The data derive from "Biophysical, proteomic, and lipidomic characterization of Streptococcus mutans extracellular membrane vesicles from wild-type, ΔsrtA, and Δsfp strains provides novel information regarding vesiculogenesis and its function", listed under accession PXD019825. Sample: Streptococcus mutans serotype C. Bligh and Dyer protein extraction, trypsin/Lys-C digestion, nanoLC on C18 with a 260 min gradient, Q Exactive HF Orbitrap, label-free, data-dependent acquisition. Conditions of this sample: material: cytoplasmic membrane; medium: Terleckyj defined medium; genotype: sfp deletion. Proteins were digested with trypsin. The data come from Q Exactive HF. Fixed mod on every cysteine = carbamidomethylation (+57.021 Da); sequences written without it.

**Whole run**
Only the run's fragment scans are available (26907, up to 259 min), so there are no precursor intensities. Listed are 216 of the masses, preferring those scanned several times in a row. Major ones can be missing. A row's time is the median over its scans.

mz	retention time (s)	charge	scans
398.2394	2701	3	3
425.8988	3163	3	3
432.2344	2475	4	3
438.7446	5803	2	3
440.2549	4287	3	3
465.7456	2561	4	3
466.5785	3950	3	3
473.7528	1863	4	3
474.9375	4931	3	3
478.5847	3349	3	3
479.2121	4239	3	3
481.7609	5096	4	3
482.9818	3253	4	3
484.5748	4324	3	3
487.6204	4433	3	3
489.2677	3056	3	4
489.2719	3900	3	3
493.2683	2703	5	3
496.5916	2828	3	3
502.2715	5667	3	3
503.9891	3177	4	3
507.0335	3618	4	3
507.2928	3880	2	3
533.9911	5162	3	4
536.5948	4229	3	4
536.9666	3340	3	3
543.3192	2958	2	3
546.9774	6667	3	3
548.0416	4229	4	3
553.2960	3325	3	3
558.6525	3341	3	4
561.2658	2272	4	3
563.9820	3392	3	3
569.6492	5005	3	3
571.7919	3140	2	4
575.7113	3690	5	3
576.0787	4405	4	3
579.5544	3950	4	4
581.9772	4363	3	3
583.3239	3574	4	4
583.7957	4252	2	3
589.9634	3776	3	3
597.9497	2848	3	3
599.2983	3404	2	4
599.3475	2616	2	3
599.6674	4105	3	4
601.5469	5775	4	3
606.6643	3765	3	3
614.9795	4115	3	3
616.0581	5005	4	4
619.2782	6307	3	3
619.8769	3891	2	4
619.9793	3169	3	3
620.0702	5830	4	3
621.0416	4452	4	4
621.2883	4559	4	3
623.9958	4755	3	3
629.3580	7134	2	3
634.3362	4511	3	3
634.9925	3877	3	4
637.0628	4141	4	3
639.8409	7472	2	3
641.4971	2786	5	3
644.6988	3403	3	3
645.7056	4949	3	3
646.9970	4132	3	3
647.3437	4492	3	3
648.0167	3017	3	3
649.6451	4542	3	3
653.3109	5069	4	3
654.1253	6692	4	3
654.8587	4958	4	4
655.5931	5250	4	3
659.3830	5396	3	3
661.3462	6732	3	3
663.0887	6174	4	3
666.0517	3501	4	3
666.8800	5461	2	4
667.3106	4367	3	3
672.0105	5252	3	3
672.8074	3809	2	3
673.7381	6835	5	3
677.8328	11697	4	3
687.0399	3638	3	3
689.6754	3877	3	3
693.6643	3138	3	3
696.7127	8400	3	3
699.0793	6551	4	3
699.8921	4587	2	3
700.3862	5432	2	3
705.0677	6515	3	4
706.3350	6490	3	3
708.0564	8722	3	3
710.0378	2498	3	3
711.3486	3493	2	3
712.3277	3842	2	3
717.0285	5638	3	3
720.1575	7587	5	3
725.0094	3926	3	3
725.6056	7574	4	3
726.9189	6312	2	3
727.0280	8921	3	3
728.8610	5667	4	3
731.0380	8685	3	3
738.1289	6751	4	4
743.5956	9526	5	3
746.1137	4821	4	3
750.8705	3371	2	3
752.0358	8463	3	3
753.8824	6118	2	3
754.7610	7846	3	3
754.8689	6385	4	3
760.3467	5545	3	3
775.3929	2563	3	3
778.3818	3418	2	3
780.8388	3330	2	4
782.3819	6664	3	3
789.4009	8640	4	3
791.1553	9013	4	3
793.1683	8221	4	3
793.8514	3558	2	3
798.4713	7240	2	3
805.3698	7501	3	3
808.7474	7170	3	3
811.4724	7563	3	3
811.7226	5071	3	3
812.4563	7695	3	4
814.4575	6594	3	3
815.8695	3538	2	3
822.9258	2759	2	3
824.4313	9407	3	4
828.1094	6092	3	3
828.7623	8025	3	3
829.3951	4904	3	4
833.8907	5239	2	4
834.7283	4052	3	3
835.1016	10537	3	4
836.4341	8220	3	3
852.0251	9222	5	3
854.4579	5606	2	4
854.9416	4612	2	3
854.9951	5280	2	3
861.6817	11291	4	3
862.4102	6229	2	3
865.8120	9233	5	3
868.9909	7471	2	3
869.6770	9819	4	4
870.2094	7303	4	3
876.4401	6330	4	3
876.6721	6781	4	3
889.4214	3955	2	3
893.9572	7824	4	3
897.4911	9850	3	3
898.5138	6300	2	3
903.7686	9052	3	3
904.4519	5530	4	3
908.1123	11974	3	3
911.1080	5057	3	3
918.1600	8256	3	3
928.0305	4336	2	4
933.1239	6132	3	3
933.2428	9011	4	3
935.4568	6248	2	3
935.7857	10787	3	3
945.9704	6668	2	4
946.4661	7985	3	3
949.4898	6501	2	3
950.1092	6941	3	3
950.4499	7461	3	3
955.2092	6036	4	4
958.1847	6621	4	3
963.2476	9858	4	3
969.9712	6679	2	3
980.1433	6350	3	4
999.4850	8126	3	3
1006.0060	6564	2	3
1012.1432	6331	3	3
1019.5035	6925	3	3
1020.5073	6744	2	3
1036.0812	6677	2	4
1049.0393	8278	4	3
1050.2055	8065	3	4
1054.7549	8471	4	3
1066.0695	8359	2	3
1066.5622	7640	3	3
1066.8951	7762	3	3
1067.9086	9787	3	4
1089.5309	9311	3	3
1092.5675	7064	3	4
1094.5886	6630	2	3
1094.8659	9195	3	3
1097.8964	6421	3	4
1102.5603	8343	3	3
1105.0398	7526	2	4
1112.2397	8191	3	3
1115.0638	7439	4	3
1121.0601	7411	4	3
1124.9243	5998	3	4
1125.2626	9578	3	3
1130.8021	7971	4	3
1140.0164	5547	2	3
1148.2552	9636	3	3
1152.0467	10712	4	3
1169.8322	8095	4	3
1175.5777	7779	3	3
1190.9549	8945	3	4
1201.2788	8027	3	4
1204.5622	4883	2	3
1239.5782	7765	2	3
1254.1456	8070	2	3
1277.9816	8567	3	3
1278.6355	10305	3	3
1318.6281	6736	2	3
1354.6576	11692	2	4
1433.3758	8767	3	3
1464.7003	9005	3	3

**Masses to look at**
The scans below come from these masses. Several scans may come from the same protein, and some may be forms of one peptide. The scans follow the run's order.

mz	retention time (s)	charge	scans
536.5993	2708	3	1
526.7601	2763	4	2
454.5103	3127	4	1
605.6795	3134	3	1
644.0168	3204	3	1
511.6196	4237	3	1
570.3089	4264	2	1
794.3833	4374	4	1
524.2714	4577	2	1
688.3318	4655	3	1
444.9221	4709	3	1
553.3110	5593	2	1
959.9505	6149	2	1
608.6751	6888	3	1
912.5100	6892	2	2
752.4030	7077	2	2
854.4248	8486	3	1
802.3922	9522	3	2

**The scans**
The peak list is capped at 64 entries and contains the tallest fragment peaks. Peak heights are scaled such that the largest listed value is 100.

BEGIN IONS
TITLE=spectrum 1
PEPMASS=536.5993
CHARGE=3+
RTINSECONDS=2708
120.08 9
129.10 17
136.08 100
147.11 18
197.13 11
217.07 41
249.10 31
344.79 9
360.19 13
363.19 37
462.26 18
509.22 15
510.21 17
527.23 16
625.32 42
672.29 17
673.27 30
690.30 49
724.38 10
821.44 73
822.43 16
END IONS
Peptide matches:
1) QHFNYPPVYVSEK [near certain, 99%]
Source protein: MBL fold metallo-hydrolase (IGS65_001735, A0AAX1K448)
Interpreted peaks: imm F at 120.08, y(1)-H2O at 129.10, imm Y at 136.08, y(1) at 147.11, int PV at 197.13, b(2)-NH3 at 249.10, y(3) at 363.19, y(4) at 462.26, b(4)-H2O at 509.22, b(4)-NH3 at 510.21, b(4) at 527.23, y(5) at 625.32, b(5)-H2O at 672.29, b(5)-NH3 at 673.27, b(5) at 690.30, y(6) at 724.38, y(7) at 821.44

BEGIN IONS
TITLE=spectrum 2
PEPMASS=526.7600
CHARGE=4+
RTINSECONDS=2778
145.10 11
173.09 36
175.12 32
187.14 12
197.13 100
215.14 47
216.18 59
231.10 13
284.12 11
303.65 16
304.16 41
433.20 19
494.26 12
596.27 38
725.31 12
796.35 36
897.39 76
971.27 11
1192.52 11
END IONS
Peptide matches:
1) EIATEAVKEHVTAEYEER [very likely, 90%]
Source protein: Polyribonucleotide nucleotidyltransferase (pnp, Q8DWB2)
Interpreted peaks: int AT-CO at 145.10, int AT at 173.09, y(1) at 175.12, a(2) at 215.14, int TE at 231.10, y(2) at 304.16, y(3) at 433.20, y(4) at 596.27, y(5) at 725.31, y(6) at 796.35, y(7) at 897.39

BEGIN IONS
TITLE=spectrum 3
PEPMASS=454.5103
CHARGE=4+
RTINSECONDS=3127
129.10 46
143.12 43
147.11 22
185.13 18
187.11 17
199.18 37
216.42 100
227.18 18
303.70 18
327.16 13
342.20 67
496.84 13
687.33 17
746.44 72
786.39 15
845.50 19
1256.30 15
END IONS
Peptide matches:
1) TNKVEDVLAVGDKVTVK [very likely, 90%]
Source protein: Polyribonucleotide nucleotidyltransferase (pnp, Q8DWB2)
Interpreted peaks: y(1)-H2O at 129.10, y(1) at 147.11, b(3)-NH3 at 327.16, b(6) at 687.33, y(7) at 746.44, b(7) at 786.39, y(8) at 845.50

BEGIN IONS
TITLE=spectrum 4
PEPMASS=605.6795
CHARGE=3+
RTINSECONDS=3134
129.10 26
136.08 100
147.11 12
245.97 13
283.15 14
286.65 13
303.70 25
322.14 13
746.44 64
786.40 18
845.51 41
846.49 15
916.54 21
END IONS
The same neutral mass as scan 3, at another charge and at about the same time. Shared peaks include that scan's b(7), y(1), y(7) and y(8).
Peptide matches:
1) TNKVEDVLAVGDKVTVK [very likely, 90%]
Source protein: Polyribonucleotide nucleotidyltransferase (pnp, Q8DWB2)
Interpreted peaks: y(1)-H2O at 129.10, y(1) at 147.11, y(7) at 746.44, b(7) at 786.40, y(8) at 845.51, y(9) at 916.54

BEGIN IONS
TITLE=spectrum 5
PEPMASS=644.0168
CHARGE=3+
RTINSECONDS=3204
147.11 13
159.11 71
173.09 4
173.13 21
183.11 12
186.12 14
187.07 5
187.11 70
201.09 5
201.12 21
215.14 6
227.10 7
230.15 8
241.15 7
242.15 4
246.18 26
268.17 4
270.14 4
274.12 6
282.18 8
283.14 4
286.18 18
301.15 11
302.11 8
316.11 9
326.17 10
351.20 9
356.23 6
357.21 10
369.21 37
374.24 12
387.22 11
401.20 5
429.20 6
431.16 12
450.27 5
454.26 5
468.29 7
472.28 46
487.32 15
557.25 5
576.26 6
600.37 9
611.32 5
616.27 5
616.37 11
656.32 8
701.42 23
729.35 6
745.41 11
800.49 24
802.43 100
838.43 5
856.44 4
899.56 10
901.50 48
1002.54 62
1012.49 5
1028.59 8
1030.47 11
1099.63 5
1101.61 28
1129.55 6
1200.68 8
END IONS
Peptide matches: unknown
Some peaks fit a peptide that may have been co-isolated: SVVTVGEEIQVK, charge 2, m/z 644.36; its peaks: y(1) at 147.11, b(2) at 187.11, y(2) at 246.18, b(3) at 286.18, y(3) at 374.24, b(4) at 387.22, y(4) at 487.32, y(5) at 616.37, y(6) at 745.41, y(7) at 802.43, y(8) at 901.50, y(9) at 1002.54, y(10) at 1101.61, y(11) at 1200.68

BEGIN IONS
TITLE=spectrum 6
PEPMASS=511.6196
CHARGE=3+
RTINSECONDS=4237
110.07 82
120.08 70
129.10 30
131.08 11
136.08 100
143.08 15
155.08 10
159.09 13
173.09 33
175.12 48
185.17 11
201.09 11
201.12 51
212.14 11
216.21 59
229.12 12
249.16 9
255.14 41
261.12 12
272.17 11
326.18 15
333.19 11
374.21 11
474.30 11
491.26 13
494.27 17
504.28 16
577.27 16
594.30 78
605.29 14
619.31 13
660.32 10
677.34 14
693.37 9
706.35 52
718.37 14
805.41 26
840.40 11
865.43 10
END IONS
Peptide matches:
1) QLPYILVTNNTTR [very likely, 90%]
Source protein: Phosphatases involved in N-acetyl-glucosamine catabolism (SMU_1415c, Q8DTD6)
Interpreted peaks: imm Y at 136.08, y(1) at 175.12, int LPY at 374.21, y(4) at 491.26, y(5) at 605.29, y(6) at 706.35, y(7) at 805.41
Apparently also in the isolation window: KFWTNYVNFTGR, charge 3, m/z 511.59; its peaks: y(3) at 333.19, y(5) at 594.30, b(5) at 677.34, y(6) at 693.37, b(6) at 840.40

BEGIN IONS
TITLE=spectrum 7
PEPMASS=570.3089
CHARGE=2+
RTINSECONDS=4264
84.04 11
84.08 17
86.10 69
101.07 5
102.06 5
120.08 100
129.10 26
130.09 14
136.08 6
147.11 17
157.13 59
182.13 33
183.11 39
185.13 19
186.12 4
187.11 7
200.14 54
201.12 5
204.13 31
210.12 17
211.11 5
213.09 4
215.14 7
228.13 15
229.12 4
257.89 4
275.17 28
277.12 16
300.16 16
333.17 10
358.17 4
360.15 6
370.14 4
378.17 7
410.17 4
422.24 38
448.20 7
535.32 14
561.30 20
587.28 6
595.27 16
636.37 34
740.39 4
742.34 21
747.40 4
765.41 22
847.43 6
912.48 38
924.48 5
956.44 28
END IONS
Peptide matches:
1) QVFETIFAGK [near certain, 99%]
Source protein: Polyribonucleotide nucleotidyltransferase (pnp, Q8DWB2)
Interpreted peaks: imm E-H2O at 84.04, imm K-NH3 at 84.08, imm L/I at 86.10, a(1) at 101.07, imm E at 102.06, imm F at 120.08, y(1)-H2O at 129.10, y(1)-NH3 at 130.09, y(1) at 147.11, y(2)-H2O at 186.12, y(2)-NH3 at 187.11, a(2) at 200.14, y(2) at 204.13, b(2)-H2O at 210.12, b(2)-NH3 at 211.11, int TI at 215.14, b(2) at 228.13, y(3) at 275.17, int FE at 277.12, b(3)-NH3 at 358.17, int FET-H2O at 360.15, int FET at 378.17, y(4) at 422.24, y(5) at 535.32, prec-H2O^2 at 561.30, b(5)-H2O at 587.28, y(6) at 636.37, y(7)-H2O at 747.40, y(7) at 765.41, b(7)-H2O at 847.43, y(8) at 912.48
Apparently also in the isolation window: AIDVFFDGEK, charge 2, m/z 570.78; its peaks: b(2) at 185.13, b(3) at 300.16, y(3) at 333.17, y(4) at 448.20, y(5) at 595.27, y(6) at 742.34

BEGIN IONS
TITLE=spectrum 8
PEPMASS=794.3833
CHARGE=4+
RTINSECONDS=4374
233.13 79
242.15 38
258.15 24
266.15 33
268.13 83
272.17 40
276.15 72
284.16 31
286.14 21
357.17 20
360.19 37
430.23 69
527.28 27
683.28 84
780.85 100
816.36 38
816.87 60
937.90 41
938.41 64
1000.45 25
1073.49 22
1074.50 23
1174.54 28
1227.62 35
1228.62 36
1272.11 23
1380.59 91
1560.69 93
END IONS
Peptide matches:
1) AVAEAGYREDSENPAYVVVGLDTN[+0.9840]LTYEK [toss-up, 40%]
2) AVAEAGYREDSENPAYVVVGLDTNLTYEK selected as M+1 [long shot, 20%]
Source protein: Phosphatases involved in N-acetyl-glucosamine catabolism (SMU_1415c, Q8DTD6), if the peptide is right
Interpreted peaks, assuming the first: b(3) at 242.15, y(2)-H2O at 258.15, y(2) at 276.15, int GLD at 286.14, b(15)^2 at 780.85, b(15) at 1560.69

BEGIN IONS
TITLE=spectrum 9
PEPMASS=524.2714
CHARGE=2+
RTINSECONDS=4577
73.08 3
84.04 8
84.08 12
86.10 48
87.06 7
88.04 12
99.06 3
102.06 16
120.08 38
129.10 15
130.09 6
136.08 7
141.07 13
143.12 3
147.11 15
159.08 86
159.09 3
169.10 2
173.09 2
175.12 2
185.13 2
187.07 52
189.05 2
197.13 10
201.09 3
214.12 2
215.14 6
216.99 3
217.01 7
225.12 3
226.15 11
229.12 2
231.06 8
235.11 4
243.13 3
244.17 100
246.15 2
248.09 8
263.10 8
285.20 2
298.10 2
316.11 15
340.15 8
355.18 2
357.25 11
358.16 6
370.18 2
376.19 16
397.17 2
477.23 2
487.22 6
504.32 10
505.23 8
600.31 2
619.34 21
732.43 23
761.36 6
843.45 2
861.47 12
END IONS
Peptide matches:
1) DAEIDFLPK [near certain, 99%]
Source protein: Polyribonucleotide nucleotidyltransferase (pnp, Q8DWB2)
Interpreted peaks: imm E-H2O at 84.04, imm K-NH3 at 84.08, imm L/I at 86.10, a(1) at 88.04, imm E at 102.06, imm F at 120.08, y(1)-H2O at 129.10, y(1)-NH3 at 130.09, y(1) at 147.11, a(2) at 159.08, int AE-CO at 173.09, b(2) at 187.07, int AE at 201.09, int EI-CO at 215.14, int EI-H2O at 225.12, y(2)-H2O at 226.15, int ID at 229.12, int DF-CO at 235.11, int EI at 243.13, y(2) at 244.17, int DF at 263.10, b(3)-H2O at 298.10, b(3) at 316.11, int EID-H2O at 340.15, y(3) at 357.25, int EID at 358.16, int IDF at 376.19, y(4) at 504.32, int EIDF at 505.23, y(5) at 619.34, y(6) at 732.43, y(7) at 861.47

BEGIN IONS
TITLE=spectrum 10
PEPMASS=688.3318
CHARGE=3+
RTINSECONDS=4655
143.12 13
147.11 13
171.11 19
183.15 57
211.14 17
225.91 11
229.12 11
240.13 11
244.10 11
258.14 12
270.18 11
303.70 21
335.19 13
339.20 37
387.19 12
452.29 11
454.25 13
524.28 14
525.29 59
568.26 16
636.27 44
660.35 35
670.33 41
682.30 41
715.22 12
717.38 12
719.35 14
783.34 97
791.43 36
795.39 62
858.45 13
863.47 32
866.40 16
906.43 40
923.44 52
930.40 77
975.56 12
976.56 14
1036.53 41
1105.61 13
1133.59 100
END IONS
Peptide matches:
1) KM[+15.9949]STGDFFPLQINYEEK [near certain, 99%]
Source protein: Polyribonucleotide nucleotidyltransferase (pnp, Q8DWB2)
Interpreted peaks: y(1) at 147.11, int PL-CO at 183.15, int PL at 211.14, y(2)-H2O at 258.14, int PLQ at 339.20, y(3)-H2O at 387.19, int PLQI at 452.29, y(4) at 568.26, b(6) at 636.27, y(5) at 682.30, b(7) at 783.34, y(6) at 795.39, b(8)-CH4SO at 866.40, y(7)-NH3 at 906.43, y(7) at 923.44, b(8) at 930.40, y(8) at 1036.53, y(9) at 1133.59

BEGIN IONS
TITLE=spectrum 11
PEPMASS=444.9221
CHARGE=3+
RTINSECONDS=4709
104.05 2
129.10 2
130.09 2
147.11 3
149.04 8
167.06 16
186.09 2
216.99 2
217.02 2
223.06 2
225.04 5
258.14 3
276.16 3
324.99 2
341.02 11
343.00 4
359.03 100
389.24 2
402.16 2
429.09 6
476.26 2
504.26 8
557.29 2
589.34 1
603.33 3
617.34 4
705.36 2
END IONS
Peptide matches:
1) ARFEILDVIEK [very likely, 90%]
Source protein: Polyribonucleotide nucleotidyltransferase (pnp, Q8DWB2)
Interpreted peaks: y(1)-H2O at 129.10, y(1)-NH3 at 130.09, y(1) at 147.11, y(2)-H2O at 258.14, y(2) at 276.16, y(3) at 389.24, a(4) at 476.26, b(4) at 504.26, a(5) at 589.34, y(5) at 603.33, b(5) at 617.34

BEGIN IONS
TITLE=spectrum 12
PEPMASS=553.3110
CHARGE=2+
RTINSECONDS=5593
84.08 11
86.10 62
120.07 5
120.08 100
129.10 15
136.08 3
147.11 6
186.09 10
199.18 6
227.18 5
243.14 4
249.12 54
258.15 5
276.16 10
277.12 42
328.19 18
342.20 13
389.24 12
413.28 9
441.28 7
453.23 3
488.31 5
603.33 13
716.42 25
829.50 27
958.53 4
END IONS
Against scan 11, this peptide measures about 227.14 Da lighter. The peaks in common include scan 11's y(1), y(2), y(3) and y(5). Moved by the same mass: scan 11's b(4) to 277.12 (b(2) here).
Peptide matches:
1) FEILDVIEK [near certain, 99%]
Source protein: Polyribonucleotide nucleotidyltransferase (pnp, Q8DWB2)
Interpreted peaks: imm K-NH3 at 84.08, imm L/I at 86.10, imm F at 120.08, y(1)-H2O at 129.10, y(1) at 147.11, int IL-CO at 199.18, int IL at 227.18, int EI at 243.14, a(2) at 249.12, y(2)-H2O at 258.15, y(2) at 276.16, b(2) at 277.12, int LDV at 328.19, int ILD at 342.20, y(3) at 389.24, y(4) at 488.31, y(5) at 603.33, y(6) at 716.42, y(7) at 829.50, y(8) at 958.53

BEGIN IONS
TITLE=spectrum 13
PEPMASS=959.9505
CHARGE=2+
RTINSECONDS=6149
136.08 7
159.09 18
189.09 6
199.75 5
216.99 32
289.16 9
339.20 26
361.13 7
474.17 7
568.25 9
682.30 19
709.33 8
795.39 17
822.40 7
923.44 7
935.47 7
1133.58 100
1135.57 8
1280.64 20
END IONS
Relative to scan 10, the neutral mass is about 144.09 Da lighter. The peaks in common include that scan's y(4), y(5), y(6), y(7) and y(9).
Peptide matches:
1) MSTGDFFPLQINYEEK [very likely, 90%]
Source protein: Polyribonucleotide nucleotidyltransferase (pnp, Q8DWB2)
Interpreted peaks: imm Y at 136.08, int ST at 189.09, int PLQ at 339.20, int STGD at 361.13, b(5)-H2O at 474.17, y(4) at 568.25, y(5) at 682.30, y(6) at 795.39, y(7) at 923.44, y(9) at 1133.58, y(10) at 1280.64

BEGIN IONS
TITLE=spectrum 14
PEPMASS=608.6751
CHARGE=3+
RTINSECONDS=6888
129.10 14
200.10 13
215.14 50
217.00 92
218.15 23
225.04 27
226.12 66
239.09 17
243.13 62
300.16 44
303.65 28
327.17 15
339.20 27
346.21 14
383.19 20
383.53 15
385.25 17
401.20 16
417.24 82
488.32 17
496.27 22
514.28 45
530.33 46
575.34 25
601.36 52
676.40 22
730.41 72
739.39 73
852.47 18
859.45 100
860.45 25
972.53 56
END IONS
Peptide matches:
1) IEGITPQILEEALAQAK [near certain, 98%]
Source protein: Polyribonucleotide nucleotidyltransferase (pnp, Q8DWB2)
Interpreted peaks: y(1)-H2O at 129.10, int AQ at 200.10, a(2) at 215.14, y(2) at 218.15, int PQ at 226.12, b(2) at 243.13, b(3) at 300.16, int TPQ at 327.17, int PQI at 339.20, y(3) at 346.21, int EGIT at 401.20, y(4) at 417.24, b(5)-H2O at 496.27, b(5) at 514.28, y(5) at 530.33, y(6) at 601.36, y(7) at 730.41, b(7) at 739.39, b(8) at 852.47, y(8) at 859.45, y(9) at 972.53

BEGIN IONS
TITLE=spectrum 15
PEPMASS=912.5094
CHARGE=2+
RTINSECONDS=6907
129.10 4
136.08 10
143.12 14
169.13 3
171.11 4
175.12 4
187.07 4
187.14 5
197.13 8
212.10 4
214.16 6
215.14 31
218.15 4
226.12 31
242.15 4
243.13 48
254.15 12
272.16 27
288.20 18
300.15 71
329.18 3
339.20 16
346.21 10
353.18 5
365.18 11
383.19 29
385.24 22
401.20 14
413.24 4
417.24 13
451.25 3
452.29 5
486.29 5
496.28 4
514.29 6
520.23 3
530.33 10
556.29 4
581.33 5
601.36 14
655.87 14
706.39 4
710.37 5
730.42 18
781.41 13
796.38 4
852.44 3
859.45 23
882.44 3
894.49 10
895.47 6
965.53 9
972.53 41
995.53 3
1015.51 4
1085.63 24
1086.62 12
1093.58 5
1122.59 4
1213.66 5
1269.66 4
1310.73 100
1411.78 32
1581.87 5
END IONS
The same neutral mass as scan 14, in a different charge state and at about the same time. The peaks in common include that scan's b(5), y(2), y(3), y(4), y(5), y(6), y(8) and y(9).
Peptide matches:
1) IEGITPQILEEALAQAK [near certain, 99%]
Source protein: Polyribonucleotide nucleotidyltransferase (pnp, Q8DWB2)
Interpreted peaks: y(1)-H2O at 129.10, int GI-CO at 143.12, int GI at 171.11, int EG at 187.07, int QI-CO at 214.16, a(2) at 215.14, y(2) at 218.15, int PQ at 226.12, int QI at 242.15, b(2) at 243.13, a(3) at 272.16, b(3) at 300.15, y(3)-NH3 at 329.18, int PQI at 339.20, y(3) at 346.21, a(4) at 385.24, int EGIT at 401.20, b(4) at 413.24, y(4) at 417.24, int PQIL at 452.29, a(5) at 486.29, b(5)-H2O at 496.28, b(5) at 514.29, y(5) at 530.33, int PQILE at 581.33, y(6) at 601.36, y(12)^2 at 655.87, y(13)^2 at 706.39, int PQILEE at 710.37, y(8) at 859.45, y(9) at 972.53, y(10) at 1085.63, y(11) at 1213.66, y(12) at 1310.73, y(13) at 1411.78, y(15) at 1581.87

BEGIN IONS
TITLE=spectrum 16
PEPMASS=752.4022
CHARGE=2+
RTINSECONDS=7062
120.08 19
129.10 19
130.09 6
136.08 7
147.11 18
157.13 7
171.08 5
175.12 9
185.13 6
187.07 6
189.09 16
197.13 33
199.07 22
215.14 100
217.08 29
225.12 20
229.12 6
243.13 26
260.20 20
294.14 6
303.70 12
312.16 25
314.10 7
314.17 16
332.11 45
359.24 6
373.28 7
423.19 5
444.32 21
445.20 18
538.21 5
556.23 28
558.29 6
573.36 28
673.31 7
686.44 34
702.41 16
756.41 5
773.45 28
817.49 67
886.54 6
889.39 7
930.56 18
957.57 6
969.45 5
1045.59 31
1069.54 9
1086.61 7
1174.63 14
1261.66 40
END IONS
Peptide matches:
1) ELSEDIMLEALLK [near certain, 99%]
Source protein: Polyribonucleotide nucleotidyltransferase (pnp, Q8DWB2)
Interpreted peaks: y(1)-H2O at 129.10, y(1)-NH3 at 130.09, y(1) at 147.11, int AL-CO at 157.13, int AL at 185.13, int SE-CO at 189.09, int SE-H2O at 199.07, a(2) at 215.14, int SE at 217.08, b(2)-H2O at 225.12, int DI at 229.12, b(2) at 243.13, y(2) at 260.20, b(3)-H2O at 312.16, int SED-H2O at 314.10, int LEA at 314.17, int SED at 332.11, y(3) at 373.28, y(4) at 444.32, b(5)-H2O at 556.23, y(5) at 573.36, y(6) at 686.44, y(7) at 817.49, y(8) at 930.56, y(9) at 1045.59, y(10) at 1174.63, y(11) at 1261.66

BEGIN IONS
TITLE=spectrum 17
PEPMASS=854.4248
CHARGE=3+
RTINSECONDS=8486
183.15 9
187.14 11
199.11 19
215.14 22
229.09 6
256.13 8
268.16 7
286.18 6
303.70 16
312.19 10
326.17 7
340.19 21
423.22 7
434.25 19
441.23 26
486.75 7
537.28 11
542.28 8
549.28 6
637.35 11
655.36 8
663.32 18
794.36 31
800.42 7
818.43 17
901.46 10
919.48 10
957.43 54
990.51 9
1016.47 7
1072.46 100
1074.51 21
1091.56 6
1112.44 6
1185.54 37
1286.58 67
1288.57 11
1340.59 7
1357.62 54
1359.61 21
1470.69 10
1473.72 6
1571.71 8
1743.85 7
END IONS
Peptide matches:
1) TPLETIYTATLATIDYMNDMKR [near certain, 99%]
Source protein: Phosphatases involved in N-acetyl-glucosamine catabolism (SMU_1415c, Q8DTD6)
Interpreted peaks: int TI-CO at 187.14, b(2) at 199.11, int TI at 215.14, int ATL-H2O at 268.16, int ATL at 286.18, b(3) at 312.19, int PLE at 340.19, b(4)-H2O at 423.22, y(3) at 434.25, b(4) at 441.23, b(5) at 542.28, y(4) at 549.28, b(6)-H2O at 637.35, b(6) at 655.36, y(5) at 663.32, y(6) at 794.36, b(7)-H2O at 800.42, b(7) at 818.43, b(8)-H2O at 901.46, b(8) at 919.48, y(7) at 957.43, b(9) at 990.51, y(8) at 1072.46, b(10) at 1091.56, y(9) at 1185.54, y(10) at 1286.58, y(11)-NH3 at 1340.59, y(11) at 1357.62, y(12) at 1470.69, y(15) at 1743.85

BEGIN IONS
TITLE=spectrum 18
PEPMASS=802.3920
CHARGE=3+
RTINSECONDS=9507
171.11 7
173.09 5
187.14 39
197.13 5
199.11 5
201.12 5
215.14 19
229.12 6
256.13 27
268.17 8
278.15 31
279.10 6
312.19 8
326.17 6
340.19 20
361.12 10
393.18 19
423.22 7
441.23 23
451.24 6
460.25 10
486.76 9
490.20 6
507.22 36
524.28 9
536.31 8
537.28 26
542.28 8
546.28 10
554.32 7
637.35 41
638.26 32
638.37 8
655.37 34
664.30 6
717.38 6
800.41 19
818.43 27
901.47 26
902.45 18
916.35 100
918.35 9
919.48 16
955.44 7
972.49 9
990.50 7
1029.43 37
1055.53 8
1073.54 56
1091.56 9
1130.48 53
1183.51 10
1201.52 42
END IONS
Compared with scan 17, the neutral mass is about 156.10 Da lighter. The peaks in common include that scan's b(3), b(4), b(5), b(6), b(7), b(8), b(9) and b(10). Moved by the same mass: scan 17's y(3) to 278.15 (y(2) here), y(4) to 393.18 (y(3) here), y(5) to 507.22 (y(4) here), y(6) to 638.26 (y(5) here), y(8) to 916.35 (y(7) here).
Peptide matches:
1) TPLETIYTATLATIDYMNDMK [near certain, 99%]
Source protein: Phosphatases involved in N-acetyl-glucosamine catabolism (SMU_1415c, Q8DTD6)
Interpreted peaks: a(2) at 171.11, int TA at 173.09, int TI-CO at 187.14, int TI-H2O at 197.13, b(2) at 199.11, int ID-CO at 201.12, int TI at 215.14, int ID at 229.12, y(2) at 278.15, int DY at 279.10, b(3) at 312.19, int PLE at 340.19, int MND at 361.12, y(3) at 393.18, b(4)-H2O at 423.22, b(4) at 441.23, y(4)-NH3 at 490.20, y(4) at 507.22, b(5)-H2O at 524.28, b(5) at 542.28, int PLETI at 554.32, b(6)-H2O at 637.35, y(5) at 638.26, b(6) at 655.37, int PLETIY at 717.38, b(7)-H2O at 800.41, b(7) at 818.43, b(8)-H2O at 901.47, y(7) at 916.35, b(8) at 919.48, b(9)-H2O at 972.49, b(9) at 990.50, y(8) at 1029.43, b(10)-H2O at 1073.54, b(10) at 1091.56, y(9) at 1130.48, y(10)-H2O at 1183.51, y(10) at 1201.52

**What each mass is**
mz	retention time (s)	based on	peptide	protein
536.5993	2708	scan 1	QHFNYPPVYVSEK	MBL fold metallo-hydrolase (A0AAX1K448)
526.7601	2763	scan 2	EIATEAVKEHVTAEYEER	pnp
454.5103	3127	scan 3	TNKVEDVLAVGDKVTVK	pnp
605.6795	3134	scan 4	TNKVEDVLAVGDKVTVK	pnp
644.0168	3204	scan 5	unknown	-
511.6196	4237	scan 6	QLPYILVTNNTTR	Phosphatases involved in N-acetyl-glucosamine catabolism (Q8DTD6)
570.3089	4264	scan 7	QVFETIFAGK	pnp
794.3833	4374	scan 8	AVAEAGYREDSENPAYVVVGLDTN[+0.9840]LTYEK (only a guess)	Phosphatases involved in N-acetyl-glucosamine catabolism (Q8DTD6), if the peptide is right
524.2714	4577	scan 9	DAEIDFLPK	pnp
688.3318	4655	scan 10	KM[+15.9949]STGDFFPLQINYEEK	pnp
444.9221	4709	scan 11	ARFEILDVIEK	pnp
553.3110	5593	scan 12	FEILDVIEK	pnp
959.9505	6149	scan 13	MSTGDFFPLQINYEEK	pnp
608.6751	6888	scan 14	IEGITPQILEEALAQAK	pnp
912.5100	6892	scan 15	IEGITPQILEEALAQAK	pnp
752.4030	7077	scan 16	ELSEDIMLEALLK	pnp
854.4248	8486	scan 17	TPLETIYTATLATIDYMNDMKR	Phosphatases involved in N-acetyl-glucosamine catabolism (Q8DTD6)
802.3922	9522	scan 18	TPLETIYTATLATIDYMNDMK	Phosphatases involved in N-acetyl-glucosamine catabolism (Q8DTD6)

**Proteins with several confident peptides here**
- Scans 2, 3, 4, 7, 9, 10, 11, 12, 13, 14, 15 and 16: 10 peptides of Polyribonucleotide nucleotidyltransferase (pnp, Q8DWB2). These scans cover residues 4-13, 48-64, 193-205, 265-282, 331-339, 514-530, 532-542 and 662-678 of its 730 residues.
- Scans 6, 17 and 18: 3 peptides of Phosphatases involved in N-acetyl-glucosamine catabolism (SMU_1415c, Q8DTD6). These scans cover residues 35-47 and 64-85 of its 257 residues. Scan 8 may belong here too.